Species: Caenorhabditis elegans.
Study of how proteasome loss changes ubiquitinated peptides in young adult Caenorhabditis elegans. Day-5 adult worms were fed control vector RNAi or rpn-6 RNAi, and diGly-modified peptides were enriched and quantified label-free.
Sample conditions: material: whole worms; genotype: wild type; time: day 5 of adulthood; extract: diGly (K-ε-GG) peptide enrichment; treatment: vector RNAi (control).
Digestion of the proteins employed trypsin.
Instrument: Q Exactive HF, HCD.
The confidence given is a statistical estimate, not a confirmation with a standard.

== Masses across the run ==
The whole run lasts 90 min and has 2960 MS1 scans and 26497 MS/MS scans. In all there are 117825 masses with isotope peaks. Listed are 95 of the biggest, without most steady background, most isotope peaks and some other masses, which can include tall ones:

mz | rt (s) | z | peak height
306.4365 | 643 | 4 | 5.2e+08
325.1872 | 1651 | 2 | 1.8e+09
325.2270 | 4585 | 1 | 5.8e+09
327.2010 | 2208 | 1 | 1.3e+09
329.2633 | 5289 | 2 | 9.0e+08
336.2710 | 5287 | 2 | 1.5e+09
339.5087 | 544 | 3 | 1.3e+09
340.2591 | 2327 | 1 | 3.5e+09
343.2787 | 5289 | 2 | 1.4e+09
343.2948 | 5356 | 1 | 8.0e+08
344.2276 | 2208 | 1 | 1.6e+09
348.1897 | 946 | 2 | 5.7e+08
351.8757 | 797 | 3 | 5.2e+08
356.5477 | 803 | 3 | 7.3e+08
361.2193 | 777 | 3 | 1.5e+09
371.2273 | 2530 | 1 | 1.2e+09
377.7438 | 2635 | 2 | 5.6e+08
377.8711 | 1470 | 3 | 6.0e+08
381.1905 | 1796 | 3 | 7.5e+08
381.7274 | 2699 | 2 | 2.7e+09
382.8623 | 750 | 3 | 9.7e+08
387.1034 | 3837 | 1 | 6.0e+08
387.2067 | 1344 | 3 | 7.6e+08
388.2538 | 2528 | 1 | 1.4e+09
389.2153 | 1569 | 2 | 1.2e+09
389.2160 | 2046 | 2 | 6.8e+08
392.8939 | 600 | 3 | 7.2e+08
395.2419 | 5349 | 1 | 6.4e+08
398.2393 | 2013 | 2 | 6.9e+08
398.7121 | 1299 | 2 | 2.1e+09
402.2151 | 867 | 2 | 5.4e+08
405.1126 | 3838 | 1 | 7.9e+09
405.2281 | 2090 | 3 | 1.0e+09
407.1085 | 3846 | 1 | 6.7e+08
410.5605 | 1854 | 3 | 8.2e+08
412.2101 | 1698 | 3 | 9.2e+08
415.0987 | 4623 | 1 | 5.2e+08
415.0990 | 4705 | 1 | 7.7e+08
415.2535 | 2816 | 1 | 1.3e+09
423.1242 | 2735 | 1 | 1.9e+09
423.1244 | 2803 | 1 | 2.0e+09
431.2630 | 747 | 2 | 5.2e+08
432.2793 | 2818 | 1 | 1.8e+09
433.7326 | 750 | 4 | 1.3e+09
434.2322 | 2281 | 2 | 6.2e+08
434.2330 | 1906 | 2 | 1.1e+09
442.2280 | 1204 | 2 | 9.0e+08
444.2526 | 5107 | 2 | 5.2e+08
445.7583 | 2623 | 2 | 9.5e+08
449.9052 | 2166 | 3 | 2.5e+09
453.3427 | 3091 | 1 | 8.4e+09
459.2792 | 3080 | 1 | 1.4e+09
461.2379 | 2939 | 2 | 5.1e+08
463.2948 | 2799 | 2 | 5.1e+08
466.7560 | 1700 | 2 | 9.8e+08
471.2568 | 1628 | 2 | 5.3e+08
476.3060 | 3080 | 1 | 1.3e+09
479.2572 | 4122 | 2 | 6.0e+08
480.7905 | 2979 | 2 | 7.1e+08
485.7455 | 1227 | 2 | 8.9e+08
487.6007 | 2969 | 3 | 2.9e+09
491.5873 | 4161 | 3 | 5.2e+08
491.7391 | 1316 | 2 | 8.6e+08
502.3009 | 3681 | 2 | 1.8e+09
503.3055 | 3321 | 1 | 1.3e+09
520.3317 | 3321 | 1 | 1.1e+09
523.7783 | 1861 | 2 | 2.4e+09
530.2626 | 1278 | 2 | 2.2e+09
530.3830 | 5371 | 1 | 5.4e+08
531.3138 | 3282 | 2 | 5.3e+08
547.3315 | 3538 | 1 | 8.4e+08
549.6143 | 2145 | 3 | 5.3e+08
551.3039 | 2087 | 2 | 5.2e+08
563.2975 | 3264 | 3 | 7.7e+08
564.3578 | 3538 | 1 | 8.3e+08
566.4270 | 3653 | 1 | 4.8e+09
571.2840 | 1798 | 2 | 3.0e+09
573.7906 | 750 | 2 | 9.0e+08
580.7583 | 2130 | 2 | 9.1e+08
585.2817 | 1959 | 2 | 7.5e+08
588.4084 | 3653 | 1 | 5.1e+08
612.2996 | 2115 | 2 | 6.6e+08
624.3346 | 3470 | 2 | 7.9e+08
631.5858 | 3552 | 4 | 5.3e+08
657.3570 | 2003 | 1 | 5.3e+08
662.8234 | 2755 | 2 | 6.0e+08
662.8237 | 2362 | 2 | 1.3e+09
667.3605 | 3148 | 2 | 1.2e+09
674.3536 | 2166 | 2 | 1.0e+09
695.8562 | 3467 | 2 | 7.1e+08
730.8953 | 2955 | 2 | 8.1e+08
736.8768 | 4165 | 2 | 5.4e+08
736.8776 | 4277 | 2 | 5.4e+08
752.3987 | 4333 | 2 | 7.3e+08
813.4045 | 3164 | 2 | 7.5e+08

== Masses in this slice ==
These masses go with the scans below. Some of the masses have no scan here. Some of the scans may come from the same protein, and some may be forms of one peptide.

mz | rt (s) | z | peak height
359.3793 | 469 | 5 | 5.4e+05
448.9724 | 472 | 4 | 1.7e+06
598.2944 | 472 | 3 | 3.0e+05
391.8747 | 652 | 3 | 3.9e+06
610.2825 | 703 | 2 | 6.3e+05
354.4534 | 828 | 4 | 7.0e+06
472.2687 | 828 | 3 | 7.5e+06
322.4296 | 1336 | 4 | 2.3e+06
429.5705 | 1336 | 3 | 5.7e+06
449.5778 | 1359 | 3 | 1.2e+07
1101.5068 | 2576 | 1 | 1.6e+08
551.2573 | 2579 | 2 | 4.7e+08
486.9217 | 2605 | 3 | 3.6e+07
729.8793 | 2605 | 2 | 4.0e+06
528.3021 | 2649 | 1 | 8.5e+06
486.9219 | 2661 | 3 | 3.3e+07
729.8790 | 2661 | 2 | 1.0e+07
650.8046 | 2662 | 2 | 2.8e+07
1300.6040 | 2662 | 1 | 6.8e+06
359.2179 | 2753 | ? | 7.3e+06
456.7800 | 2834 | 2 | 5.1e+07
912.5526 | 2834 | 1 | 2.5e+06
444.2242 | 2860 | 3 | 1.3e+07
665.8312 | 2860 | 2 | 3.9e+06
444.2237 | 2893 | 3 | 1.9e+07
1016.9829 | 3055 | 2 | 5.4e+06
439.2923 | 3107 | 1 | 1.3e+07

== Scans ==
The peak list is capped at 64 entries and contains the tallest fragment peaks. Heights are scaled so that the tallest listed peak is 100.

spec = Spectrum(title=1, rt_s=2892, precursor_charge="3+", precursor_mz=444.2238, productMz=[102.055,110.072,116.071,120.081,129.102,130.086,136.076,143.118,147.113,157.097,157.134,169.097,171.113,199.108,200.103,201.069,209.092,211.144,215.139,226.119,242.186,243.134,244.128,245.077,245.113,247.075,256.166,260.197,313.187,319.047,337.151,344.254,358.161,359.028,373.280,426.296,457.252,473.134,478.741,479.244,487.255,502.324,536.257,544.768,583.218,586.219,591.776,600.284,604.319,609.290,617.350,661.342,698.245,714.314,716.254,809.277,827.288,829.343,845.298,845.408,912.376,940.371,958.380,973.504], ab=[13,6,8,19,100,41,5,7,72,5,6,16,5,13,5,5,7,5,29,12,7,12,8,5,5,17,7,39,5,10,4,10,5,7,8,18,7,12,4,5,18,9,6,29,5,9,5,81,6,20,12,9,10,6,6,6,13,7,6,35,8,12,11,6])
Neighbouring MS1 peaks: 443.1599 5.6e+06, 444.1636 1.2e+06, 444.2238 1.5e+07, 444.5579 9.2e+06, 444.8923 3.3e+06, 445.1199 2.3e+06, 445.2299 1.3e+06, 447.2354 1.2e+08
Identified fragments:
y(1) +K	147.11
y(2) +L	260.20
y(3) +I	373.28
y(4) +E	502.32
y(5) +D	617.35
y(6) +C(+125.05)	845.41
y(7) +K	973.50
y(7)^2	487.26
y(8)^2 +D	544.77
y(9)^2 +E	609.29
b(2) +IE	243.13
b(3) +D	358.16
b(5) +KC(+125.05)	714.31
b(6) +D	829.34
b(7) +E	958.38
y(1)-H2O	129.10
y(1)-NH3	130.09
y(2)-H2O	242.19
y(7)-NH3^2	478.74
y(8)-NH3^2	536.26
y(9)-H2O^2	600.28
b(7)-H2O	940.37
a(2)	215.14
int(DK)	244.13
int(ED)	245.08
int(C(+125.05)DE)	473.13
int(C(+125.05)DEI)	586.22
Imm-E	102.06
y(7)-NH3^2 isotope	479.24
Candidates, best first:
  IEDKC(+125.05)DEILK, probability 99%

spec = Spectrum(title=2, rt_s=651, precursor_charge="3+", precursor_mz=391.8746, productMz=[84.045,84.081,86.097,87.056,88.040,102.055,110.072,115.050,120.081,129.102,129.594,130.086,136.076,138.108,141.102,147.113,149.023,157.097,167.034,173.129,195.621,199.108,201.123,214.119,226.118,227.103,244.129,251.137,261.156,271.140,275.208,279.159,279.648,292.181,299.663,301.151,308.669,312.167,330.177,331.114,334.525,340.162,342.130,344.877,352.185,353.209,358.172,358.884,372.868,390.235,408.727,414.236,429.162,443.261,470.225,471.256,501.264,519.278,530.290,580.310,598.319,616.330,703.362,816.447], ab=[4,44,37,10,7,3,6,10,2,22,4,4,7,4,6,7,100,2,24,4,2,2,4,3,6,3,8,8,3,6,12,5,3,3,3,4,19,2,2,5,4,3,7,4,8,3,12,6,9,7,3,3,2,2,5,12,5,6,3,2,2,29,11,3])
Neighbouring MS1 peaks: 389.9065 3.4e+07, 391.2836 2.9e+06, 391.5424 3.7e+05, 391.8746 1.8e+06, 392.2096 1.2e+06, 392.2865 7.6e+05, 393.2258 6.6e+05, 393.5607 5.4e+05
Identified fragments:
y(1) +K	147.11
y(2) +K	275.21
y(2)^2	138.11
y(3) +D	390.24
y(3)^2	195.62
y(4) +E	519.28
y(5) +P	616.33
y(5)^2	308.67
y(6) +S	703.36
y(6)^2	352.19
y(7) +I	816.45
y(7)^2	408.73
b(2) +DK(+114.04)	358.17
b(3) +I	471.26
b(4)^2 +S	279.65
y(1)-H2O	129.10
y(1)-NH3	130.09
y(2)-NH3^2	129.59
y(4)-H2O	501.26
y(4)-H2O^2	251.14
y(5)-H2O	598.32
y(5)-H2O^2	299.66
b(2)-H2O	340.16
a(1)	88.04
a(2)	330.18
a(3)	443.26
int(PED)	342.13
int(SPED)	429.16
int(PEDK)	470.23
Imm-E-H2O	84.05
Imm-K-NH3	84.08
Imm-L/I	86.10
Imm-E	102.06
Candidates, best first:
  DK(+114.04)ISPEDKK, probability 99%

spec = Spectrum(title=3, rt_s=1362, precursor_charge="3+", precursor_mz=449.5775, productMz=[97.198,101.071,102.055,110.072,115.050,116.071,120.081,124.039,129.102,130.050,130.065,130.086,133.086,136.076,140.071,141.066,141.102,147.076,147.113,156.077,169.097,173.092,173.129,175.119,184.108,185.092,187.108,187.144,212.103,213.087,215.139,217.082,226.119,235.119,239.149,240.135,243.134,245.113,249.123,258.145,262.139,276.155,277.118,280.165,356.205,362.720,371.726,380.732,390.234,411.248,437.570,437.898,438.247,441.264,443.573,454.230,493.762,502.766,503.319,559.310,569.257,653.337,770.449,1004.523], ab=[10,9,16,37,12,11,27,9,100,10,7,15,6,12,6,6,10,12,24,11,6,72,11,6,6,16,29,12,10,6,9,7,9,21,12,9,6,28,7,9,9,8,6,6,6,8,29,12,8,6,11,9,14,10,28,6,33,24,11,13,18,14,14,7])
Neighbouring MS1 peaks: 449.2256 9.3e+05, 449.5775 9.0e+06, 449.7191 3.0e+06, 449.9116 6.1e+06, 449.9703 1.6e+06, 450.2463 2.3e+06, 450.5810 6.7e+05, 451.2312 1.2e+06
Identified fragments:
y(1) +K	147.11
y(2) +D	262.14
y(3) +K	390.23
y(4) +L	503.32
y(6)^2 +EK	380.73
y(7)^2 +D	438.25
y(8) +E	1004.52
y(8)^2	502.77
y(9)^2 +I	559.31
y(1)-H2O	129.10
y(1)-NH3	130.09
y(2)-NH3	245.11
y(3)-NH3^2	187.11
y(6)-H2O^2	371.73
y(8)-H2O^2	493.76
b(2)-H2O	212.10
b(2)-NH3	213.09
b(4)-H2O	454.23
b(5)-H2O	569.26
a(1)	101.07
parent-H2O^3	443.57
Imm-E	102.06
Candidates, best first:
  QTIEDEKLKDK, probability 99%

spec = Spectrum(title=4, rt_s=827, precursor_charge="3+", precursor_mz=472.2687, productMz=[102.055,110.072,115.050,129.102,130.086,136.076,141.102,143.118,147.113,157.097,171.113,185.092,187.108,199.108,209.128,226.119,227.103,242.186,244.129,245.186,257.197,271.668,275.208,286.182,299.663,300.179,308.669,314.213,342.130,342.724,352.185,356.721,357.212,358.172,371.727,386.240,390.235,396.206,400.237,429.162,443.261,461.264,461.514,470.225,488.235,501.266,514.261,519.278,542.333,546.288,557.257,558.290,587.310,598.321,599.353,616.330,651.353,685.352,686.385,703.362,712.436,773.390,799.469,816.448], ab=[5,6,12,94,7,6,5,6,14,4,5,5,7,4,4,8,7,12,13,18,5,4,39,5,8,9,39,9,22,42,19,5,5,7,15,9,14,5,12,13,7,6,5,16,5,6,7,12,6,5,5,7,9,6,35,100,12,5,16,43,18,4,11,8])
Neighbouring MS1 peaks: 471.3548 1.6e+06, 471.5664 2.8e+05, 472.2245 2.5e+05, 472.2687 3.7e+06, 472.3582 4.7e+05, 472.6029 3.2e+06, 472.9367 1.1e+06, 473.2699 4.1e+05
Compared with scan 2, this peptide measures about 241.18 Da heavier. Recurring here: that scan's y(2), y(3), y(4), y(5), y(5)^2, y(6), y(6)^2 and y(7). Moved by the same mass, divided by the ion's charge: that scan's b(2) to 599.35 (b(4) here), b(3) to 712.44 (b(5) here), b(4)^2 to 400.24 (b(6)^2 here).
Identified fragments:
y(1) +K	147.11
y(2) +K	275.21
y(3) +D	390.24
y(4) +E	519.28
y(5) +P	616.33
y(5)^2	308.67
y(6) +S	703.36
y(6)^2	352.19
y(7) +I	816.45
y(9)^2 +DK(+114.04)	587.31
y(10)^2 +K	651.35
b(2) +LK	242.19
b(3) +D	357.21
b(4) +K(+114.04)	599.35
b(4)^2	300.18
b(5) +I	712.44
b(5)^2	356.72
b(6) +S	799.47
b(6)^2	400.24
y(1)-H2O	129.10
y(1)-NH3	130.09
y(2)-H2O	257.20
y(3)-NH3^2	187.11
y(4)-H2O	501.27
y(5)-H2O	598.32
y(5)-H2O^2	299.66
y(6)-H2O	685.35
int(SP-CO)	157.10
int(SP)	185.09
int(PE-CO)	199.11
int(PE)	227.10
int(KD)	244.13
int(PED)	342.13
int(DK(+114.04))	358.17
int(SPED)	429.16
int(K(+114.04)IS)	443.26
int(PEDK)	470.23
int(DK(+114.04)IS)	558.29
Imm-E	102.06
Candidates, best first:
  LKDK(+114.04)ISPEDKK, probability 99%

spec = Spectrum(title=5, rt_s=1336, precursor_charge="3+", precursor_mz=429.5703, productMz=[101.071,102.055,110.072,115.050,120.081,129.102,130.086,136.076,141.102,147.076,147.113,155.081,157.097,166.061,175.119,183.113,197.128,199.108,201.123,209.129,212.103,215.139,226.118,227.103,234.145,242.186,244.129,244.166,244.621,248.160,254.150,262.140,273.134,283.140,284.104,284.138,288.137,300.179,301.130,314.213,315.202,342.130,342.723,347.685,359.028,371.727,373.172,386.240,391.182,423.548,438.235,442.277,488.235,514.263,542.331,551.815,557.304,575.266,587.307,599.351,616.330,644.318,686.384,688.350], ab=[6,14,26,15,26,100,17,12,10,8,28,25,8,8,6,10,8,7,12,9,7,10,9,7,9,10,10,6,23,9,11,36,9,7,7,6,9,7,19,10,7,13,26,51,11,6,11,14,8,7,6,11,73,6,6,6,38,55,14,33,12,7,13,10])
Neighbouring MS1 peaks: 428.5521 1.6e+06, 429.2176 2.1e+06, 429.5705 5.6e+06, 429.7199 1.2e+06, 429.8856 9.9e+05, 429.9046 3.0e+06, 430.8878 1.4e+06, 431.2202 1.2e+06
Compared with scan 4, the neutral mass is about 128.10 Da lighter. Recurring here: that scan's b(2), b(4), b(4)^2 and y(1). Shifted by that mass, divided by the ion's charge: that scan's y(3) to 262.14 (y(2) here), y(4) to 391.18 (y(3) here), y(5) to 488.24 (y(4) here), y(5)^2 to 244.62 (y(4)^2 here), y(6) to 575.27 (y(5) here).
Identified fragments:
y(1) +K	147.11
y(2) +D	262.14
y(3) +E	391.18
y(4) +P	488.24
y(4)^2	244.62
y(5) +S	575.27
y(5)^2	288.14
y(6) +I	688.35
y(9)^2 +KDK(+114.04)	587.31
b(2) +LK	242.19
b(4) +DK(+114.04)	599.35
b(4)^2	300.18
y(1)-H2O	129.10
y(1)-NH3	130.09
y(2)-H2O	244.13
y(3)-H2O	373.17
int(PED)	342.13
Imm-E	102.06
Candidates, best first:
  LKDK(+114.04)ISPEDK, probability 98%

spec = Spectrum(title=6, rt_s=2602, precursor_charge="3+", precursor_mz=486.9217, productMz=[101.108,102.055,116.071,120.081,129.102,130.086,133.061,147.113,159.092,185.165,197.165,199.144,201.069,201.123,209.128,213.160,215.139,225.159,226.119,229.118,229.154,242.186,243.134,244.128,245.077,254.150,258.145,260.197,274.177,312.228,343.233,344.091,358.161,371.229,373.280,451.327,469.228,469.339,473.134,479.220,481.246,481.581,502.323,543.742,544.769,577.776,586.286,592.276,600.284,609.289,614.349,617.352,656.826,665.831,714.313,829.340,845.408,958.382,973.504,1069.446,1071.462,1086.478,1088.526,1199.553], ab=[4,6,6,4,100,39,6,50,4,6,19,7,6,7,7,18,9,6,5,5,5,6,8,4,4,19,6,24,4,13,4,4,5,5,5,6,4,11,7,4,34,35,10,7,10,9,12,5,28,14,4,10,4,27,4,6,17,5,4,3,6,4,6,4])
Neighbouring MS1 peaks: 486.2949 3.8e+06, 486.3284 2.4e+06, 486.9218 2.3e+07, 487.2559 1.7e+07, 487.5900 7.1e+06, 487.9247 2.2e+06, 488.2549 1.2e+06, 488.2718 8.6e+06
Compared with scan 1, the neutral mass is about 128.09 Da heavier. Shared peaks include scan 1's y(2), y(3), y(4), y(5), y(6), y(7), y(8)^2 and y(9)^2. Shifted by that mass: that scan's b(2) to 371.23 (b(3) here), b(7) to 1086.48 (b(8) here).
Identified fragments:
y(1) +K	147.11
y(2) +L	260.20
y(3) +I	373.28
y(4) +E	502.32
y(5) +D	617.35
y(6) +C(+125.05)	845.41
y(7) +K	973.50
y(8) +D	1088.53
y(8)^2	544.77
y(9)^2 +E	609.29
y(10)^2 +I	665.83
b(2) +KI	242.19
b(3) +E	371.23
b(5) +DK	614.35
b(7)^2 +C(+125.05)D	479.22
b(8) +E	1086.48
b(8)^2	543.74
b(9) +I	1199.55
b(9)^2	600.28
b(10)^2 +L	656.83
y(1)-H2O	129.10
y(1)-NH3	130.09
b(2)-NH3	225.16
b(4)-NH3	469.23
b(8)-NH3	1069.45
a(1)	101.11
a(3)	343.23
parent-NH3^3	481.25
int(IE-CO)	215.14
int(IE)	243.13
int(DK)	244.13
int(ED)	245.08
int(C(+125.05)D)	344.09
int(IED)	358.16
int(C(+125.05)DE)	473.13
Imm-E	102.06
parent-NH3^3 isotope	481.58
Candidates, best first:
  KIEDKC(+125.05)DEILK, probability 99%

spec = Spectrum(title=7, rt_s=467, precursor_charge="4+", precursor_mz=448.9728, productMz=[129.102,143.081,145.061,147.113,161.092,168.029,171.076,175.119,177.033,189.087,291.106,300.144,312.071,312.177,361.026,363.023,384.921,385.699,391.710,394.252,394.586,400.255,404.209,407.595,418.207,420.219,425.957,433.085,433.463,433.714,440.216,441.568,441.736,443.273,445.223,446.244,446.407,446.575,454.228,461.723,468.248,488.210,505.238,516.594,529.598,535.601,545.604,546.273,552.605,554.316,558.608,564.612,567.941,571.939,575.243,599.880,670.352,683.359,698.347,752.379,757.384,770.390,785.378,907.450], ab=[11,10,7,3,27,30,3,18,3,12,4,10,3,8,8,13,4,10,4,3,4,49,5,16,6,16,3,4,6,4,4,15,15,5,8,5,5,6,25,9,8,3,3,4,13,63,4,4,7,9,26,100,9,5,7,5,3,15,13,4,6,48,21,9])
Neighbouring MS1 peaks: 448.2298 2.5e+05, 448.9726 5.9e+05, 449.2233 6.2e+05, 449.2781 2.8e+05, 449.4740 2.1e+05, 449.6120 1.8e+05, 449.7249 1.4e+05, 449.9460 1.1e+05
Identified fragments:
y(1) +R	175.12
y(2) +H	312.18
y(3) +K(+114.04)	554.32
y(4) +E	683.36
y(5) +S	770.39
y(5)^2	385.70
y(6) +H	907.45
y(6)^2	454.23
y(10)^3	468.25
y(12)^3 +SD	535.60
y(13)^3 +S	564.61
b(2) +TS	189.09
y(5)-H2O	752.38
y(6)-H2O^2	445.22
b(2)-H2O	171.08
a(2)	161.09
int(SDRE)	488.21
Candidates, best first:
  TSSDREPLHSEK(+114.04)HR, probability 99%

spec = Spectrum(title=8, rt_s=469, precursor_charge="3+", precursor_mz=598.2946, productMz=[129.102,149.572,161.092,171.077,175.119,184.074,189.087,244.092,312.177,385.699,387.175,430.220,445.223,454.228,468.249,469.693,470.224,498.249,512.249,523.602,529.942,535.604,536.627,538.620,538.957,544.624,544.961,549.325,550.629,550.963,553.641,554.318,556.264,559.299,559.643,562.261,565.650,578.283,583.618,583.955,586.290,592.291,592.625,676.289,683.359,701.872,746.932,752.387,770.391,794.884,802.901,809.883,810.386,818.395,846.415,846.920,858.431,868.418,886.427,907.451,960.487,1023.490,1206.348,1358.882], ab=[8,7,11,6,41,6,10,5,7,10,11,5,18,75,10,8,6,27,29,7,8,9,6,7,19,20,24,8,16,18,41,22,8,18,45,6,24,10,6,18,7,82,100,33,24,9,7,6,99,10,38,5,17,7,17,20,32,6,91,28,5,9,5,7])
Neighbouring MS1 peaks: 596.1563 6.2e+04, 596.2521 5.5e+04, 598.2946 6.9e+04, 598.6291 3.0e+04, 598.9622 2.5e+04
Same neutral mass as scan 7, in a different charge state and at about the same time. Shared peaks include that scan's y(2), y(3), y(4), y(5), y(5)^2, y(6), y(6)^2 and y(12)^3.
Identified fragments:
y(1) +R	175.12
y(2) +H	312.18
y(3) +K(+114.04)	554.32
y(4) +E	683.36
y(5) +S	770.39
y(5)^2	385.70
y(6) +H	907.45
y(6)^2	454.23
y(8)^2 +PL	559.30
y(10)^2 +RE	701.87
y(12)^2 +SD	802.90
y(12)^3	535.60
y(13)^2 +S	846.42
b(2) +TS	189.09
b(6)	676.29
b(7)^2 +P	387.18
b(8) +L	886.43
b(9) +H	1023.49
b(9)^2	512.25
b(13)^2	809.88
y(5)-H2O	752.39
y(6)-H2O^2	445.22
b(2)-H2O	171.08
b(8)-H2O	868.42
a(2)	161.09
a(8)	858.43
parent-H2O^3	592.29
parent-NH3^3	592.63
y(13)^2 isotope	846.92
Candidates, best first:
  TSSDREPLHSEK(+114.04)HR, probability 99%

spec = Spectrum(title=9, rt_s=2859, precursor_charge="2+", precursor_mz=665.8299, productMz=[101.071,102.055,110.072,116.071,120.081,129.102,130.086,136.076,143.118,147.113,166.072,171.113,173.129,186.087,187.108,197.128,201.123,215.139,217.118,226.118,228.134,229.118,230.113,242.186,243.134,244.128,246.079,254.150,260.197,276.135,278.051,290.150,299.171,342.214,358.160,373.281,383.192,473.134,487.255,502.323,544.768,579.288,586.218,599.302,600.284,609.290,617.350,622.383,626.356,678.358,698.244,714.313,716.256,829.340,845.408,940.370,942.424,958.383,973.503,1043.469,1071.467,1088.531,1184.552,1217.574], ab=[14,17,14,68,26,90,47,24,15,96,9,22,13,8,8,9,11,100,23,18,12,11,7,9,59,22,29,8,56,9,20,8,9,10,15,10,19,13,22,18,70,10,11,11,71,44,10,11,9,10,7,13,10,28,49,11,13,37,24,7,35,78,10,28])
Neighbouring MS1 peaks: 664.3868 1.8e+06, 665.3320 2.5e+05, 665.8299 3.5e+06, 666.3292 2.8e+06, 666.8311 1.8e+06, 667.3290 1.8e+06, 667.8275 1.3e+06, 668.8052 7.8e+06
Same neutral mass as scan 1, in a different charge state. Shared peaks include that scan's y(3), y(4), y(5), y(6), y(7), y(7)^2, y(8)^2 and y(9)^2.
Identified fragments:
y(1) +K	147.11
y(2) +L	260.20
y(3) +I	373.28
y(4) +E	502.32
y(5) +D	617.35
y(6) +C(+125.05)	845.41
y(7) +K	973.50
y(7)^2	487.26
y(8) +D	1088.53
y(8)^2	544.77
y(9) +E	1217.57
y(9)^2	609.29
b(2) +IE	243.13
b(3) +D	358.16
b(5) +KC(+125.05)	714.31
b(6) +D	829.34
b(7) +E	958.38
b(8) +I	1071.47
b(9) +L	1184.55
y(1)-H2O	129.10
y(1)-NH3	130.09
y(2)-H2O	242.19
y(9)-H2O^2	600.28
b(7)-H2O	940.37
a(2)	215.14
a(8)	1043.47
int(DK)	244.13
int(C(+125.05)DE)	473.13
int(C(+125.05)DEI)	586.22
Imm-E	102.06
Candidates, best first:
  IEDKC(+125.05)DEILK, probability 99%

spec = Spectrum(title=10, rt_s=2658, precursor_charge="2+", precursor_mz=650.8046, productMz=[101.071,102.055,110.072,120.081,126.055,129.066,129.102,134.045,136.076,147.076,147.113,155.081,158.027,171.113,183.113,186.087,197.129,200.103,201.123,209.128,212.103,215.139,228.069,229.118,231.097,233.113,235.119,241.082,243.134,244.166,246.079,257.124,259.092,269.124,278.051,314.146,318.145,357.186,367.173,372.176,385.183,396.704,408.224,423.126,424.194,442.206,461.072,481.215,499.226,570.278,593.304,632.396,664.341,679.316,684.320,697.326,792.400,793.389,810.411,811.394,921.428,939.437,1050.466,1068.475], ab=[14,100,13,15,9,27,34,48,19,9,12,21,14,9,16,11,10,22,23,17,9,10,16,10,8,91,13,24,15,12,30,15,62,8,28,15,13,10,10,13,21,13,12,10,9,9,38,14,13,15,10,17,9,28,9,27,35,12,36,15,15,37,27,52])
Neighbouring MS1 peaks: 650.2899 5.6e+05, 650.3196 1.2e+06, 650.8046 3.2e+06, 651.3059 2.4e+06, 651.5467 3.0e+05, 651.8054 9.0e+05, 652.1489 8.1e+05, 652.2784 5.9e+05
Identified fragments:
y(1) +D	134.05
y(2) +V	233.11
b(2) +GA	129.07
b(3) +A	200.10
b(4) +G	257.12
b(5) +G	314.15
b(6) +A	385.18
b(7) +G	442.21
b(8) +G	499.23
b(10) +PT	697.33
b(11) +I	810.41
b(6)-H2O	367.17
b(7)-H2O	424.19
b(8)-H2O	481.22
b(10)-H2O	679.32
b(11)-H2O	792.40
a(2)	101.07
a(6)	357.19
int(GP)	155.08
int(AGG)	186.09
int(TI-H2O)	197.13
int(EV-CO)	201.12
int(GGP)	212.10
int(TI)	215.14
int(EV)	229.12
int(EE-CO)	231.10
int(EE-H2O)	241.08
int(IE)	243.13
int(EE)	259.09
int(IEE)	372.18
int(PTIEE)	570.28
Imm-E	102.06
Candidates, best first:
  GAAGGAGGPTIEEVD, probability 99%

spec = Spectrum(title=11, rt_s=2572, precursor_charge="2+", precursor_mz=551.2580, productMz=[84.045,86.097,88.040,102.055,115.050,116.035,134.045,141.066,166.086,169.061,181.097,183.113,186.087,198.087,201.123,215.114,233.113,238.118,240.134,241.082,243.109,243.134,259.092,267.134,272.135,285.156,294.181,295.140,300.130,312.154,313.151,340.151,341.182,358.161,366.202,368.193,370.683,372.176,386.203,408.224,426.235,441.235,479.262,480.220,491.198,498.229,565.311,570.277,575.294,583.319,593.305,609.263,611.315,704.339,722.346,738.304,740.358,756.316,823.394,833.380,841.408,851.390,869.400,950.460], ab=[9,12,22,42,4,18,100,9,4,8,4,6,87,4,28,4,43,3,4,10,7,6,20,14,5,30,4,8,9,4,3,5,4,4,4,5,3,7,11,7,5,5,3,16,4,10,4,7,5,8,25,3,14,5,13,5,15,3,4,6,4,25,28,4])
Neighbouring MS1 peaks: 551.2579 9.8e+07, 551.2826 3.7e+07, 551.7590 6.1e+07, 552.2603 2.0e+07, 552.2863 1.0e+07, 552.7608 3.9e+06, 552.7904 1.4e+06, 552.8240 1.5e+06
Against scan 10, this peptide measures about 199.09 Da lighter. Recurring here: scan 10's y(1) and y(2). Shifted by that mass: scan 10's b(5) to 115.05 (b(2) here), b(6) to 186.09 (b(3) here), b(7) to 243.11 (b(4) here), b(8) to 300.13 (b(5) here), b(10) to 498.23 (b(7) here).
Identified fragments:
y(1) +D	134.05
y(2) +V	233.11
y(4) +EE	491.20
b(2) +GG	115.05
b(3) +A	186.09
b(4) +G	243.11
b(5) +G	300.13
b(7) +PT	498.23
b(8) +I	611.32
b(9) +E	740.36
b(10) +E	869.40
y(1)-H2O	116.04
b(7)-H2O	480.22
b(8)-H2O	593.31
b(9)-H2O	722.35
b(10)-H2O	851.39
b(11)-H2O	950.46
a(4)	215.11
a(5)	272.14
a(8)	583.32
a(10)	841.41
int(EE-H2O)	241.08
int(IE)	243.13
int(EE)	259.09
int(GGPT)	313.15
int(EEV-H2O)	340.15
int(EEV)	358.16
int(IEE)	372.18
int(PTIE)	441.24
int(PTIEE)	570.28
Imm-E-H2O	84.05
Imm-L/I	86.10
Imm-D	88.04
Imm-E	102.06
Candidates, best first:
  GGAGGPTIEEVD, probability 99%

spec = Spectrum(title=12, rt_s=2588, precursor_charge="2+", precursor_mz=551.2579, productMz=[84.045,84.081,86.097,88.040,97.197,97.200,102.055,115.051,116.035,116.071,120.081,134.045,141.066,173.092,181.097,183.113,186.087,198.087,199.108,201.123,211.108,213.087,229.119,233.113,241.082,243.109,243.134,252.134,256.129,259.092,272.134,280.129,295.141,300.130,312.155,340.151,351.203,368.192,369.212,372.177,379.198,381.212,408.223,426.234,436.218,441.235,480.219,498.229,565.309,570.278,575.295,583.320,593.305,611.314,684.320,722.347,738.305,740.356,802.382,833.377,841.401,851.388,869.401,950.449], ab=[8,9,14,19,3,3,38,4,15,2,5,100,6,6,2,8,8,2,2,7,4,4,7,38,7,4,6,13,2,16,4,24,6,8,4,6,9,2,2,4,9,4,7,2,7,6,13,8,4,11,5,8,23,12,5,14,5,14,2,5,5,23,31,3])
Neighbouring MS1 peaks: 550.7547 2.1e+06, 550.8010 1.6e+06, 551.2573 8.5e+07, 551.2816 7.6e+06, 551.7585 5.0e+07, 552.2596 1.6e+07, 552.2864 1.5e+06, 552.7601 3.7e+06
The same precursor as scan 11 and at about the same time. The peaks in common include that scan's b(4), b(5), b(7), b(8), b(9), b(10), y(1) and y(2).
Identified fragments:
y(1) +D	134.05
y(2) +V	233.11
y(7)	802.38
b(2) +GG	115.05
b(3) +A	186.09
b(4) +G	243.11
b(5) +G	300.13
b(7) +PT	498.23
b(8) +I	611.31
b(9) +E	740.36
b(10) +E	869.40
y(1)-H2O	116.04
y(8)-H2O	841.40
b(7)-H2O	480.22
b(8)-H2O	593.31
b(9)-H2O	722.35
b(10)-H2O	851.39
b(11)-H2O	950.45
a(5)	272.13
a(8)	583.32
int(PT-H2O)	181.10
int(PT)	199.11
int(EV-CO)	201.12
int(EV-H2O)	211.11
int(EV)	229.12
int(EE-H2O)	241.08
int(IE)	243.13
int(GPT)	256.13
int(EE)	259.09
int(GPTI)	369.21
int(IEE)	372.18
int(PTIE)	441.24
int(PTIEE)	570.28
Imm-E-H2O	84.05
Imm-L/I	86.10
Imm-D	88.04
Imm-E	102.06
Candidates, best first:
  GGAGGPTIEEVD, probability 99%

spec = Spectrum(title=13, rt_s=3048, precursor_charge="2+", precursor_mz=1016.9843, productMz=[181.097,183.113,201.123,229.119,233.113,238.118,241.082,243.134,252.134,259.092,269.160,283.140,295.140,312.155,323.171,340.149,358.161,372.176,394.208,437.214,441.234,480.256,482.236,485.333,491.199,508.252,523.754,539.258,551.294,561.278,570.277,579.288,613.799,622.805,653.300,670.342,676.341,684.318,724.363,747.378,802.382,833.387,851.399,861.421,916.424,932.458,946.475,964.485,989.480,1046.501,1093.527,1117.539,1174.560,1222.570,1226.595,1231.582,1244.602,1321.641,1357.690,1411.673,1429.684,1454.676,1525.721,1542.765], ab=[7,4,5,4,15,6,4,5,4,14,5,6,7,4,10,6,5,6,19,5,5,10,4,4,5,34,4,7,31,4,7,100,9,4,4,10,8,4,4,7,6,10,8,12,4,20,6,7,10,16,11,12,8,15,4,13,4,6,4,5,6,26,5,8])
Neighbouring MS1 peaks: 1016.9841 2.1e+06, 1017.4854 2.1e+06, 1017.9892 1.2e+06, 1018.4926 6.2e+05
Relative to scan 10, this peptide measures about 732.36 Da heavier. Recurring here: scan 10's y(2). Moved by the same mass: scan 10's b(2) to 861.42 (b(12) here), b(3) to 932.46 (b(13) here), b(4) to 989.48 (b(14) here), b(5) to 1046.50 (b(15) here), b(6) to 1117.54 (b(16) here).
Identified fragments:
y(2) +VD	233.11
y(4) +EE	491.20
y(7) +PTI	802.38
y(9) +GG	916.42
y(17)	1454.68
y(18) +A	1525.72
b(4)	283.14
b(6) +PG	437.21
b(7) +A	508.25
b(8) +A	579.29
b(9) +P	676.34
b(12) +GGA	861.42
b(13) +A	932.46
b(14) +G	989.48
b(15) +G	1046.50
b(16) +A	1117.54
b(17) +G	1174.56
b(18) +G	1231.58
b(20) +PT	1429.68
b(21) +I	1542.77
b(8)-H2O	561.28
b(20)-H2O	1411.67
a(7)	480.26
a(8)	551.29
int(EV-CO)	201.12
int(EV)	229.12
int(EE-H2O)	241.08
int(IE)	243.13
int(PPG)	252.13
int(EE)	259.09
int(GAPP)	323.17
int(EEV-H2O)	340.15
int(EEV)	358.16
int(IEE)	372.18
int(PPGAA)	394.21
int(PTIE)	441.23
int(PTIEE)	570.28
Candidates, best first:
  GGAPPGAAPGGAAGGAGGPTIEEVD, probability 99%

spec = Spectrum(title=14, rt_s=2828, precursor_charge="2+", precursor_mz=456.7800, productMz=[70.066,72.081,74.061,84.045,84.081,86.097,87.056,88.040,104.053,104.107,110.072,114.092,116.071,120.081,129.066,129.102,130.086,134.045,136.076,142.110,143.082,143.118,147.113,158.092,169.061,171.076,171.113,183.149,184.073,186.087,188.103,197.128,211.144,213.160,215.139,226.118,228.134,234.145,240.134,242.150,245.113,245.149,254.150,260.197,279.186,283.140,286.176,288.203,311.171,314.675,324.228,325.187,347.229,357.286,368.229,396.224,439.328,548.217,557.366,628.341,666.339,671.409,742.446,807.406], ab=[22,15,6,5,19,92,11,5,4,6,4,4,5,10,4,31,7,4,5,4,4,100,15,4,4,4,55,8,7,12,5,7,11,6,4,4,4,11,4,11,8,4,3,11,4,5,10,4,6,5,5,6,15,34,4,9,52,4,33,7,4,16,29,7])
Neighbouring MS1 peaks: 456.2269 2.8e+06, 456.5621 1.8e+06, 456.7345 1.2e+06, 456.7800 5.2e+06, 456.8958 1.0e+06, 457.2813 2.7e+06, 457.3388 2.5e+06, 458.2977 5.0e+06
Identified fragments:
y(1) +K	147.11
y(2) +S	234.15
y(3) +I	347.23
y(5) +PI	557.37
y(5)^2	279.19
y(6) +N	671.41
y(7) +A	742.45
b(2) +GL	171.11
b(3) +A	242.15
y(1)-H2O	129.10
y(1)-NH3	130.09
a(2)	143.12
int(AN-CO)	158.09
int(PI-CO)	183.15
int(AN)	186.09
int(PI)	211.14
int(ANP)	283.14
int(PII)	324.23
int(NPI)	325.19
int(LANP)	396.22
Imm-P	70.07
Imm-K-NH3	84.08
Imm-L/I	86.10
Imm-N	87.06
Candidates, best first:
  GLANPIISK, probability 99%

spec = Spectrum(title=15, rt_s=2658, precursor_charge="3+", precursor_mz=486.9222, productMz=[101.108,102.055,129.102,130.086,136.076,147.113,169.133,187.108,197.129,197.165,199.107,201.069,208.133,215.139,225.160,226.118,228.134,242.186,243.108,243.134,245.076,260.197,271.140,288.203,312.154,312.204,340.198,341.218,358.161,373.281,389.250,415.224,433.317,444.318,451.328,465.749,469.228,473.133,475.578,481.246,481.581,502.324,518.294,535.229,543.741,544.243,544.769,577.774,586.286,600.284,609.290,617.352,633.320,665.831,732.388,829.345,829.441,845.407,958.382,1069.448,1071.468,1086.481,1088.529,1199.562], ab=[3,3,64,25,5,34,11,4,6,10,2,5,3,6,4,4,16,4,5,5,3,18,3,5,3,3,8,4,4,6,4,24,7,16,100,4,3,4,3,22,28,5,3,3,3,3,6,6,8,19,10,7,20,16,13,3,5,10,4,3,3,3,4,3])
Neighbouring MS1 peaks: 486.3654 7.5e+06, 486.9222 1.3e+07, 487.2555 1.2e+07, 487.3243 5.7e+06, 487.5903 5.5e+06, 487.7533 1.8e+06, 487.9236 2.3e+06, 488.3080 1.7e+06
Same precursor as scan 6. Shared peaks include scan 6's y(3), y(4), y(5), y(6), y(8), y(8)^2, y(9)^2 and y(10)^2.
Identified fragments:
y(1) +K	147.11
y(2) +L	260.20
y(3) +I	373.28
y(4) +E	502.32
y(5) +D	617.35
y(6) +C(+125.05)	845.41
y(8) +DK	1088.53
y(8)^2	544.77
y(9)^2 +E	609.29
y(10)^2 +I	665.83
b(2) +KI	242.19
b(8)	1086.48
b(8)^2	543.74
b(9) +I	1199.56
b(9)^2	600.28
y(1)-H2O	129.10
y(1)-NH3	130.09
b(2)-NH3	225.16
b(4)-NH3	469.23
b(8)-NH3	1069.45
b(8)-NH3^2	535.23
a(1)	101.11
parent-NH3^3	481.25
int(IED)	358.16
int(C(+125.05)DE)	473.13
Imm-E	102.06
parent-NH3^3 isotope	481.58
b(8)^2 isotope	544.24
Candidates, best first:
  KIEDKC(+125.05)DEILK, probability 99%

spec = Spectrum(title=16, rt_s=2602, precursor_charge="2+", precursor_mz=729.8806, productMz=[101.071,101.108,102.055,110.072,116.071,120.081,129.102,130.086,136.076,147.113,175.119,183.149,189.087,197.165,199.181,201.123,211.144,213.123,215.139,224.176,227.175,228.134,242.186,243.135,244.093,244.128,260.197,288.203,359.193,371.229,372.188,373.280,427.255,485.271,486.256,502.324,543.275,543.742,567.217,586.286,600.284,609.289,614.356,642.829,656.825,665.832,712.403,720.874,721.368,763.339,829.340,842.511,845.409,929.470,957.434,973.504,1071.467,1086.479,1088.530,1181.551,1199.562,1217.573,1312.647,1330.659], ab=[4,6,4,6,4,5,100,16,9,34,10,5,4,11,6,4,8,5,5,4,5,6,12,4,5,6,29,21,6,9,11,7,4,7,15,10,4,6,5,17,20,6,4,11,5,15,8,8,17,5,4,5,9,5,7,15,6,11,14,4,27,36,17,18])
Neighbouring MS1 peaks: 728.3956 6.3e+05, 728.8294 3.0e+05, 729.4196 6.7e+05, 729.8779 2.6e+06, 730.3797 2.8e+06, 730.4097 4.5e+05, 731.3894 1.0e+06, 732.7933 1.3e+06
Same neutral mass as scan 15, in a different charge state. Shared peaks include scan 15's y(1), y(2), y(3), y(4), y(6), y(8), y(9)^2 and y(10)^2.
Identified fragments:
y(1) +K	147.11
y(2) +L	260.20
y(3) +I	373.28
y(4) +E	502.32
y(6) +C(+125.05)D	845.41
y(7) +K	973.50
y(8) +D	1088.53
y(9) +E	1217.57
y(9)^2	609.29
y(10) +I	1330.66
y(10)^2	665.83
b(2) +KI	242.19
b(3) +E	371.23
b(4) +D	486.26
b(5) +K	614.36
b(7) +C(+125.05)D	957.43
b(8) +E	1086.48
b(8)^2	543.74
b(9) +I	1199.56
b(9)^2	600.28
b(10) +L	1312.65
b(10)^2	656.83
y(1)-H2O	129.10
y(1)-NH3	130.09
b(2)-H2O	224.18
b(9)-H2O	1181.55
a(1)	101.11
parent-H2O^2	720.87
parent-NH3^2	721.37
int(IL-CO)	199.18
int(IE-CO)	215.14
int(IL)	227.18
int(IE)	243.14
int(DK)	244.13
Imm-E	102.06
Candidates, best first:
  KIEDKC(+125.05)DEILK, probability 99%

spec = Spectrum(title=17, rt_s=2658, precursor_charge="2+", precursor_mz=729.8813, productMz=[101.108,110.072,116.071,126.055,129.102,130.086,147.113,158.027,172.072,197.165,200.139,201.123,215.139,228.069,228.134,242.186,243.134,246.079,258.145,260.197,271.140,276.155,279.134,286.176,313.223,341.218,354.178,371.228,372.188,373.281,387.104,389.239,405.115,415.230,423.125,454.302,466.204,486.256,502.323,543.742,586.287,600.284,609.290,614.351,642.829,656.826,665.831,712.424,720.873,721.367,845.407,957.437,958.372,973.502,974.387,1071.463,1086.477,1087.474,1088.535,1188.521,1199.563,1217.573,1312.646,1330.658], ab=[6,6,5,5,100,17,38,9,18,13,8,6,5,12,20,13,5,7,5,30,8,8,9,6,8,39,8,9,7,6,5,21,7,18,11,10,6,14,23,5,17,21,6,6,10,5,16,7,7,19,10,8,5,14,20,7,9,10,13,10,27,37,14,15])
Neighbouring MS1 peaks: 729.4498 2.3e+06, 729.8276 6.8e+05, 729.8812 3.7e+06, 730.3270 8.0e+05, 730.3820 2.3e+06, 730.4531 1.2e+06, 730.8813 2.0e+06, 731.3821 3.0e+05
Same precursor as scan 16. The peaks in common include that scan's y(4), y(6), y(7), y(8), y(9), y(9)^2, y(10) and y(10)^2.
Identified fragments:
y(1) +K	147.11
y(2) +L	260.20
y(3) +I	373.28
y(4) +E	502.32
y(6) +C(+125.05)D	845.41
y(7) +K	973.50
y(8) +D	1088.54
y(9) +E	1217.57
y(9)^2	609.29
y(10) +I	1330.66
y(10)^2	665.83
b(2) +KI	242.19
b(3) +E	371.23
b(4) +D	486.26
b(5) +K	614.35
b(7) +C(+125.05)D	957.44
b(8) +E	1086.48
b(8)^2	543.74
b(9) +I	1199.56
b(9)^2	600.28
b(10) +L	1312.65
b(10)^2	656.83
y(1)-H2O	129.10
y(1)-NH3	130.09
a(1)	101.11
parent-H2O^2	720.87
parent-NH3^2	721.37
int(IE-CO)	215.14
int(IE)	243.13
b(8) isotope	1087.47
Candidates, best first:
  KIEDKC(+125.05)DEILK, probability 99%

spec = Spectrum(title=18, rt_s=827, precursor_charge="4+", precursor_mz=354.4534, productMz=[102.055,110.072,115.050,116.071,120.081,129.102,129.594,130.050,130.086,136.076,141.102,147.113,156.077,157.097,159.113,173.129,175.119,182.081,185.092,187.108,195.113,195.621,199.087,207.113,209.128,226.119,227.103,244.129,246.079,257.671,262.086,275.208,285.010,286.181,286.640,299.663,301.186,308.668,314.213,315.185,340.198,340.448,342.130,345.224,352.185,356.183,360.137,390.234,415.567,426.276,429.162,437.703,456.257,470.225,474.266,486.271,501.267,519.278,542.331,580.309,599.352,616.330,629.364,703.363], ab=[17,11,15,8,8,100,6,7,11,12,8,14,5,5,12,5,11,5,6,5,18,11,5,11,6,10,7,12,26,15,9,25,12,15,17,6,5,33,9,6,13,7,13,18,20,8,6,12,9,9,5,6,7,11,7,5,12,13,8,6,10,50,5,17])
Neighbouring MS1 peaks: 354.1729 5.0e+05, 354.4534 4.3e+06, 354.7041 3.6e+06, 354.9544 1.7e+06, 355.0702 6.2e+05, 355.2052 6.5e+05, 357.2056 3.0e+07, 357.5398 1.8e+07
Same neutral mass as scan 4, at another charge and at about the same time. Recurring here: scan 4's y(1), y(2), y(3), y(4), y(5), y(5)^2, y(6) and y(6)^2.
Identified fragments:
y(1) +K	147.11
y(2) +K	275.21
y(3) +D	390.23
y(3)^2	195.62
y(4) +E	519.28
y(5) +P	616.33
y(5)^2	308.67
y(6) +S	703.36
y(6)^2	352.19
b(4)	599.35
y(1)-H2O	129.10
y(1)-NH3	130.09
y(2)-NH3^2	129.59
y(3)-NH3^2	187.11
y(4)-H2O	501.27
y(5)-H2O^2	299.66
int(PED)	342.13
int(SPED)	429.16
int(PEDK)	470.23
int(KDK(+114.04))	486.27
Imm-E	102.06
Candidates, best first:
  LKDK(+114.04)ISPEDKK, probability 60%
  LK(+114.04)DKISPEDKK, probability 40%
Localization is not certain.

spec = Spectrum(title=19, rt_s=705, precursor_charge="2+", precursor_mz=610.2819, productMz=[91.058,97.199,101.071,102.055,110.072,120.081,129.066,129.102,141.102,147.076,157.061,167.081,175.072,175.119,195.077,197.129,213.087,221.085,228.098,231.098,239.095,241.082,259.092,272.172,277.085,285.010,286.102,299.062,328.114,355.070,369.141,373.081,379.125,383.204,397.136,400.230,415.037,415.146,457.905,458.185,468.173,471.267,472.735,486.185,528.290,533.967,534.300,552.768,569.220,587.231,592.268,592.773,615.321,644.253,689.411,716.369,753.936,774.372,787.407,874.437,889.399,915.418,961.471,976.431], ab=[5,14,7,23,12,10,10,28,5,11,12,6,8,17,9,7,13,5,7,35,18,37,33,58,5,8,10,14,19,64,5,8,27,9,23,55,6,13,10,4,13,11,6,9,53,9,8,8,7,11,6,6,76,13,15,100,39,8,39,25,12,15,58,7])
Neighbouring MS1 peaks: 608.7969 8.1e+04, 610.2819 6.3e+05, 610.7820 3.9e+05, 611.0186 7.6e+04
Identified fragments:
y(1) +R	175.12
y(3) +PQ	400.23
y(4) +A	471.27
y(5) +G	528.29
y(6) +S	615.32
y(7) +T	716.37
y(8) +A	787.41
y(9) +S	874.44
y(10) +S	961.47
b(2) +EE	259.09
y(3)-NH3	383.20
b(2)-H2O	241.08
b(3)-H2O	328.11
b(4)-H2O	415.15
b(5)-H2O	486.19
b(6)-H2O	587.23
a(1)	102.06
a(2)	231.10
int(GA)	129.07
int(SS-CO)	147.08
int(SS-H2O)	157.06
int(SS)	175.07
Imm-Q	101.07
Candidates, best first:
  EESSATSGAPQR, probability 99%

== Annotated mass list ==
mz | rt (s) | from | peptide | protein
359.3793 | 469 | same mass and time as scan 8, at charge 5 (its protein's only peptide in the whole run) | TSSDREPLHSEK(+114.04)HR | pqn-89 (rests on one peptide)
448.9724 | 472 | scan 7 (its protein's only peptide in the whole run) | TSSDREPLHSEK(+114.04)HR | pqn-89 (rests on one peptide)
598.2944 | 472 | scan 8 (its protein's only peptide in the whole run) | TSSDREPLHSEK(+114.04)HR | pqn-89 (rests on one peptide)
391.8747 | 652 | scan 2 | DK(+114.04)ISPEDKK | hsp-1
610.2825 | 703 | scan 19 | EESSATSGAPQR | rnp-4
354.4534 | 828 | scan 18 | LKDK(+114.04)ISPEDKK (site uncertain) | hsp-1
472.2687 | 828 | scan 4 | LKDK(+114.04)ISPEDKK | hsp-1
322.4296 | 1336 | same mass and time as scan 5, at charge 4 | LKDK(+114.04)ISPEDK | hsp-1
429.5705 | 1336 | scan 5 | LKDK(+114.04)ISPEDK | hsp-1
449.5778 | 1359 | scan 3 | QTIEDEKLKDK | hsp-1
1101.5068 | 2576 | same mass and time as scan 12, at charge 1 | GGAGGPTIEEVD | hsp-1
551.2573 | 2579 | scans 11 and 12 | GGAGGPTIEEVD | hsp-1
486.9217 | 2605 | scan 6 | KIEDKC(+125.05)DEILK | hsp-1
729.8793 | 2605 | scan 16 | KIEDKC(+125.05)DEILK | hsp-1
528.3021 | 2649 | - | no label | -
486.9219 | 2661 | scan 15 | KIEDKC(+125.05)DEILK | hsp-1
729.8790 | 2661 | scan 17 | KIEDKC(+125.05)DEILK | hsp-1
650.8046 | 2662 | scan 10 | GAAGGAGGPTIEEVD | hsp-1
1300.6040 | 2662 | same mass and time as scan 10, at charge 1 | GAAGGAGGPTIEEVD | hsp-1
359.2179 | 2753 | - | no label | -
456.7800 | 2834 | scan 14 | GLANPIISK | hsp-1
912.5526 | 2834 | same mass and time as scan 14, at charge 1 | GLANPIISK | hsp-1
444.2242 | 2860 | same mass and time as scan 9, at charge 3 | IEDKC(+125.05)DEILK | hsp-1
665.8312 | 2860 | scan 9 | IEDKC(+125.05)DEILK | hsp-1
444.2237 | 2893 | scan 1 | IEDKC(+125.05)DEILK | hsp-1
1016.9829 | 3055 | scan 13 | GGAPPGAAPGGAAGGAGGPTIEEVD | hsp-1
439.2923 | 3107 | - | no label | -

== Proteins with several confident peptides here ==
- Scans 1, 2, 3, 4, 5, 6, 9, 10, 11, 12, 13, 14, 15, 16, 17 and 18: 10 peptides of Heat shock protein hsp-1 (hsp-1, P09446). These scans cover residues 552-580, 602-610 and 616-640 of its 640 residues.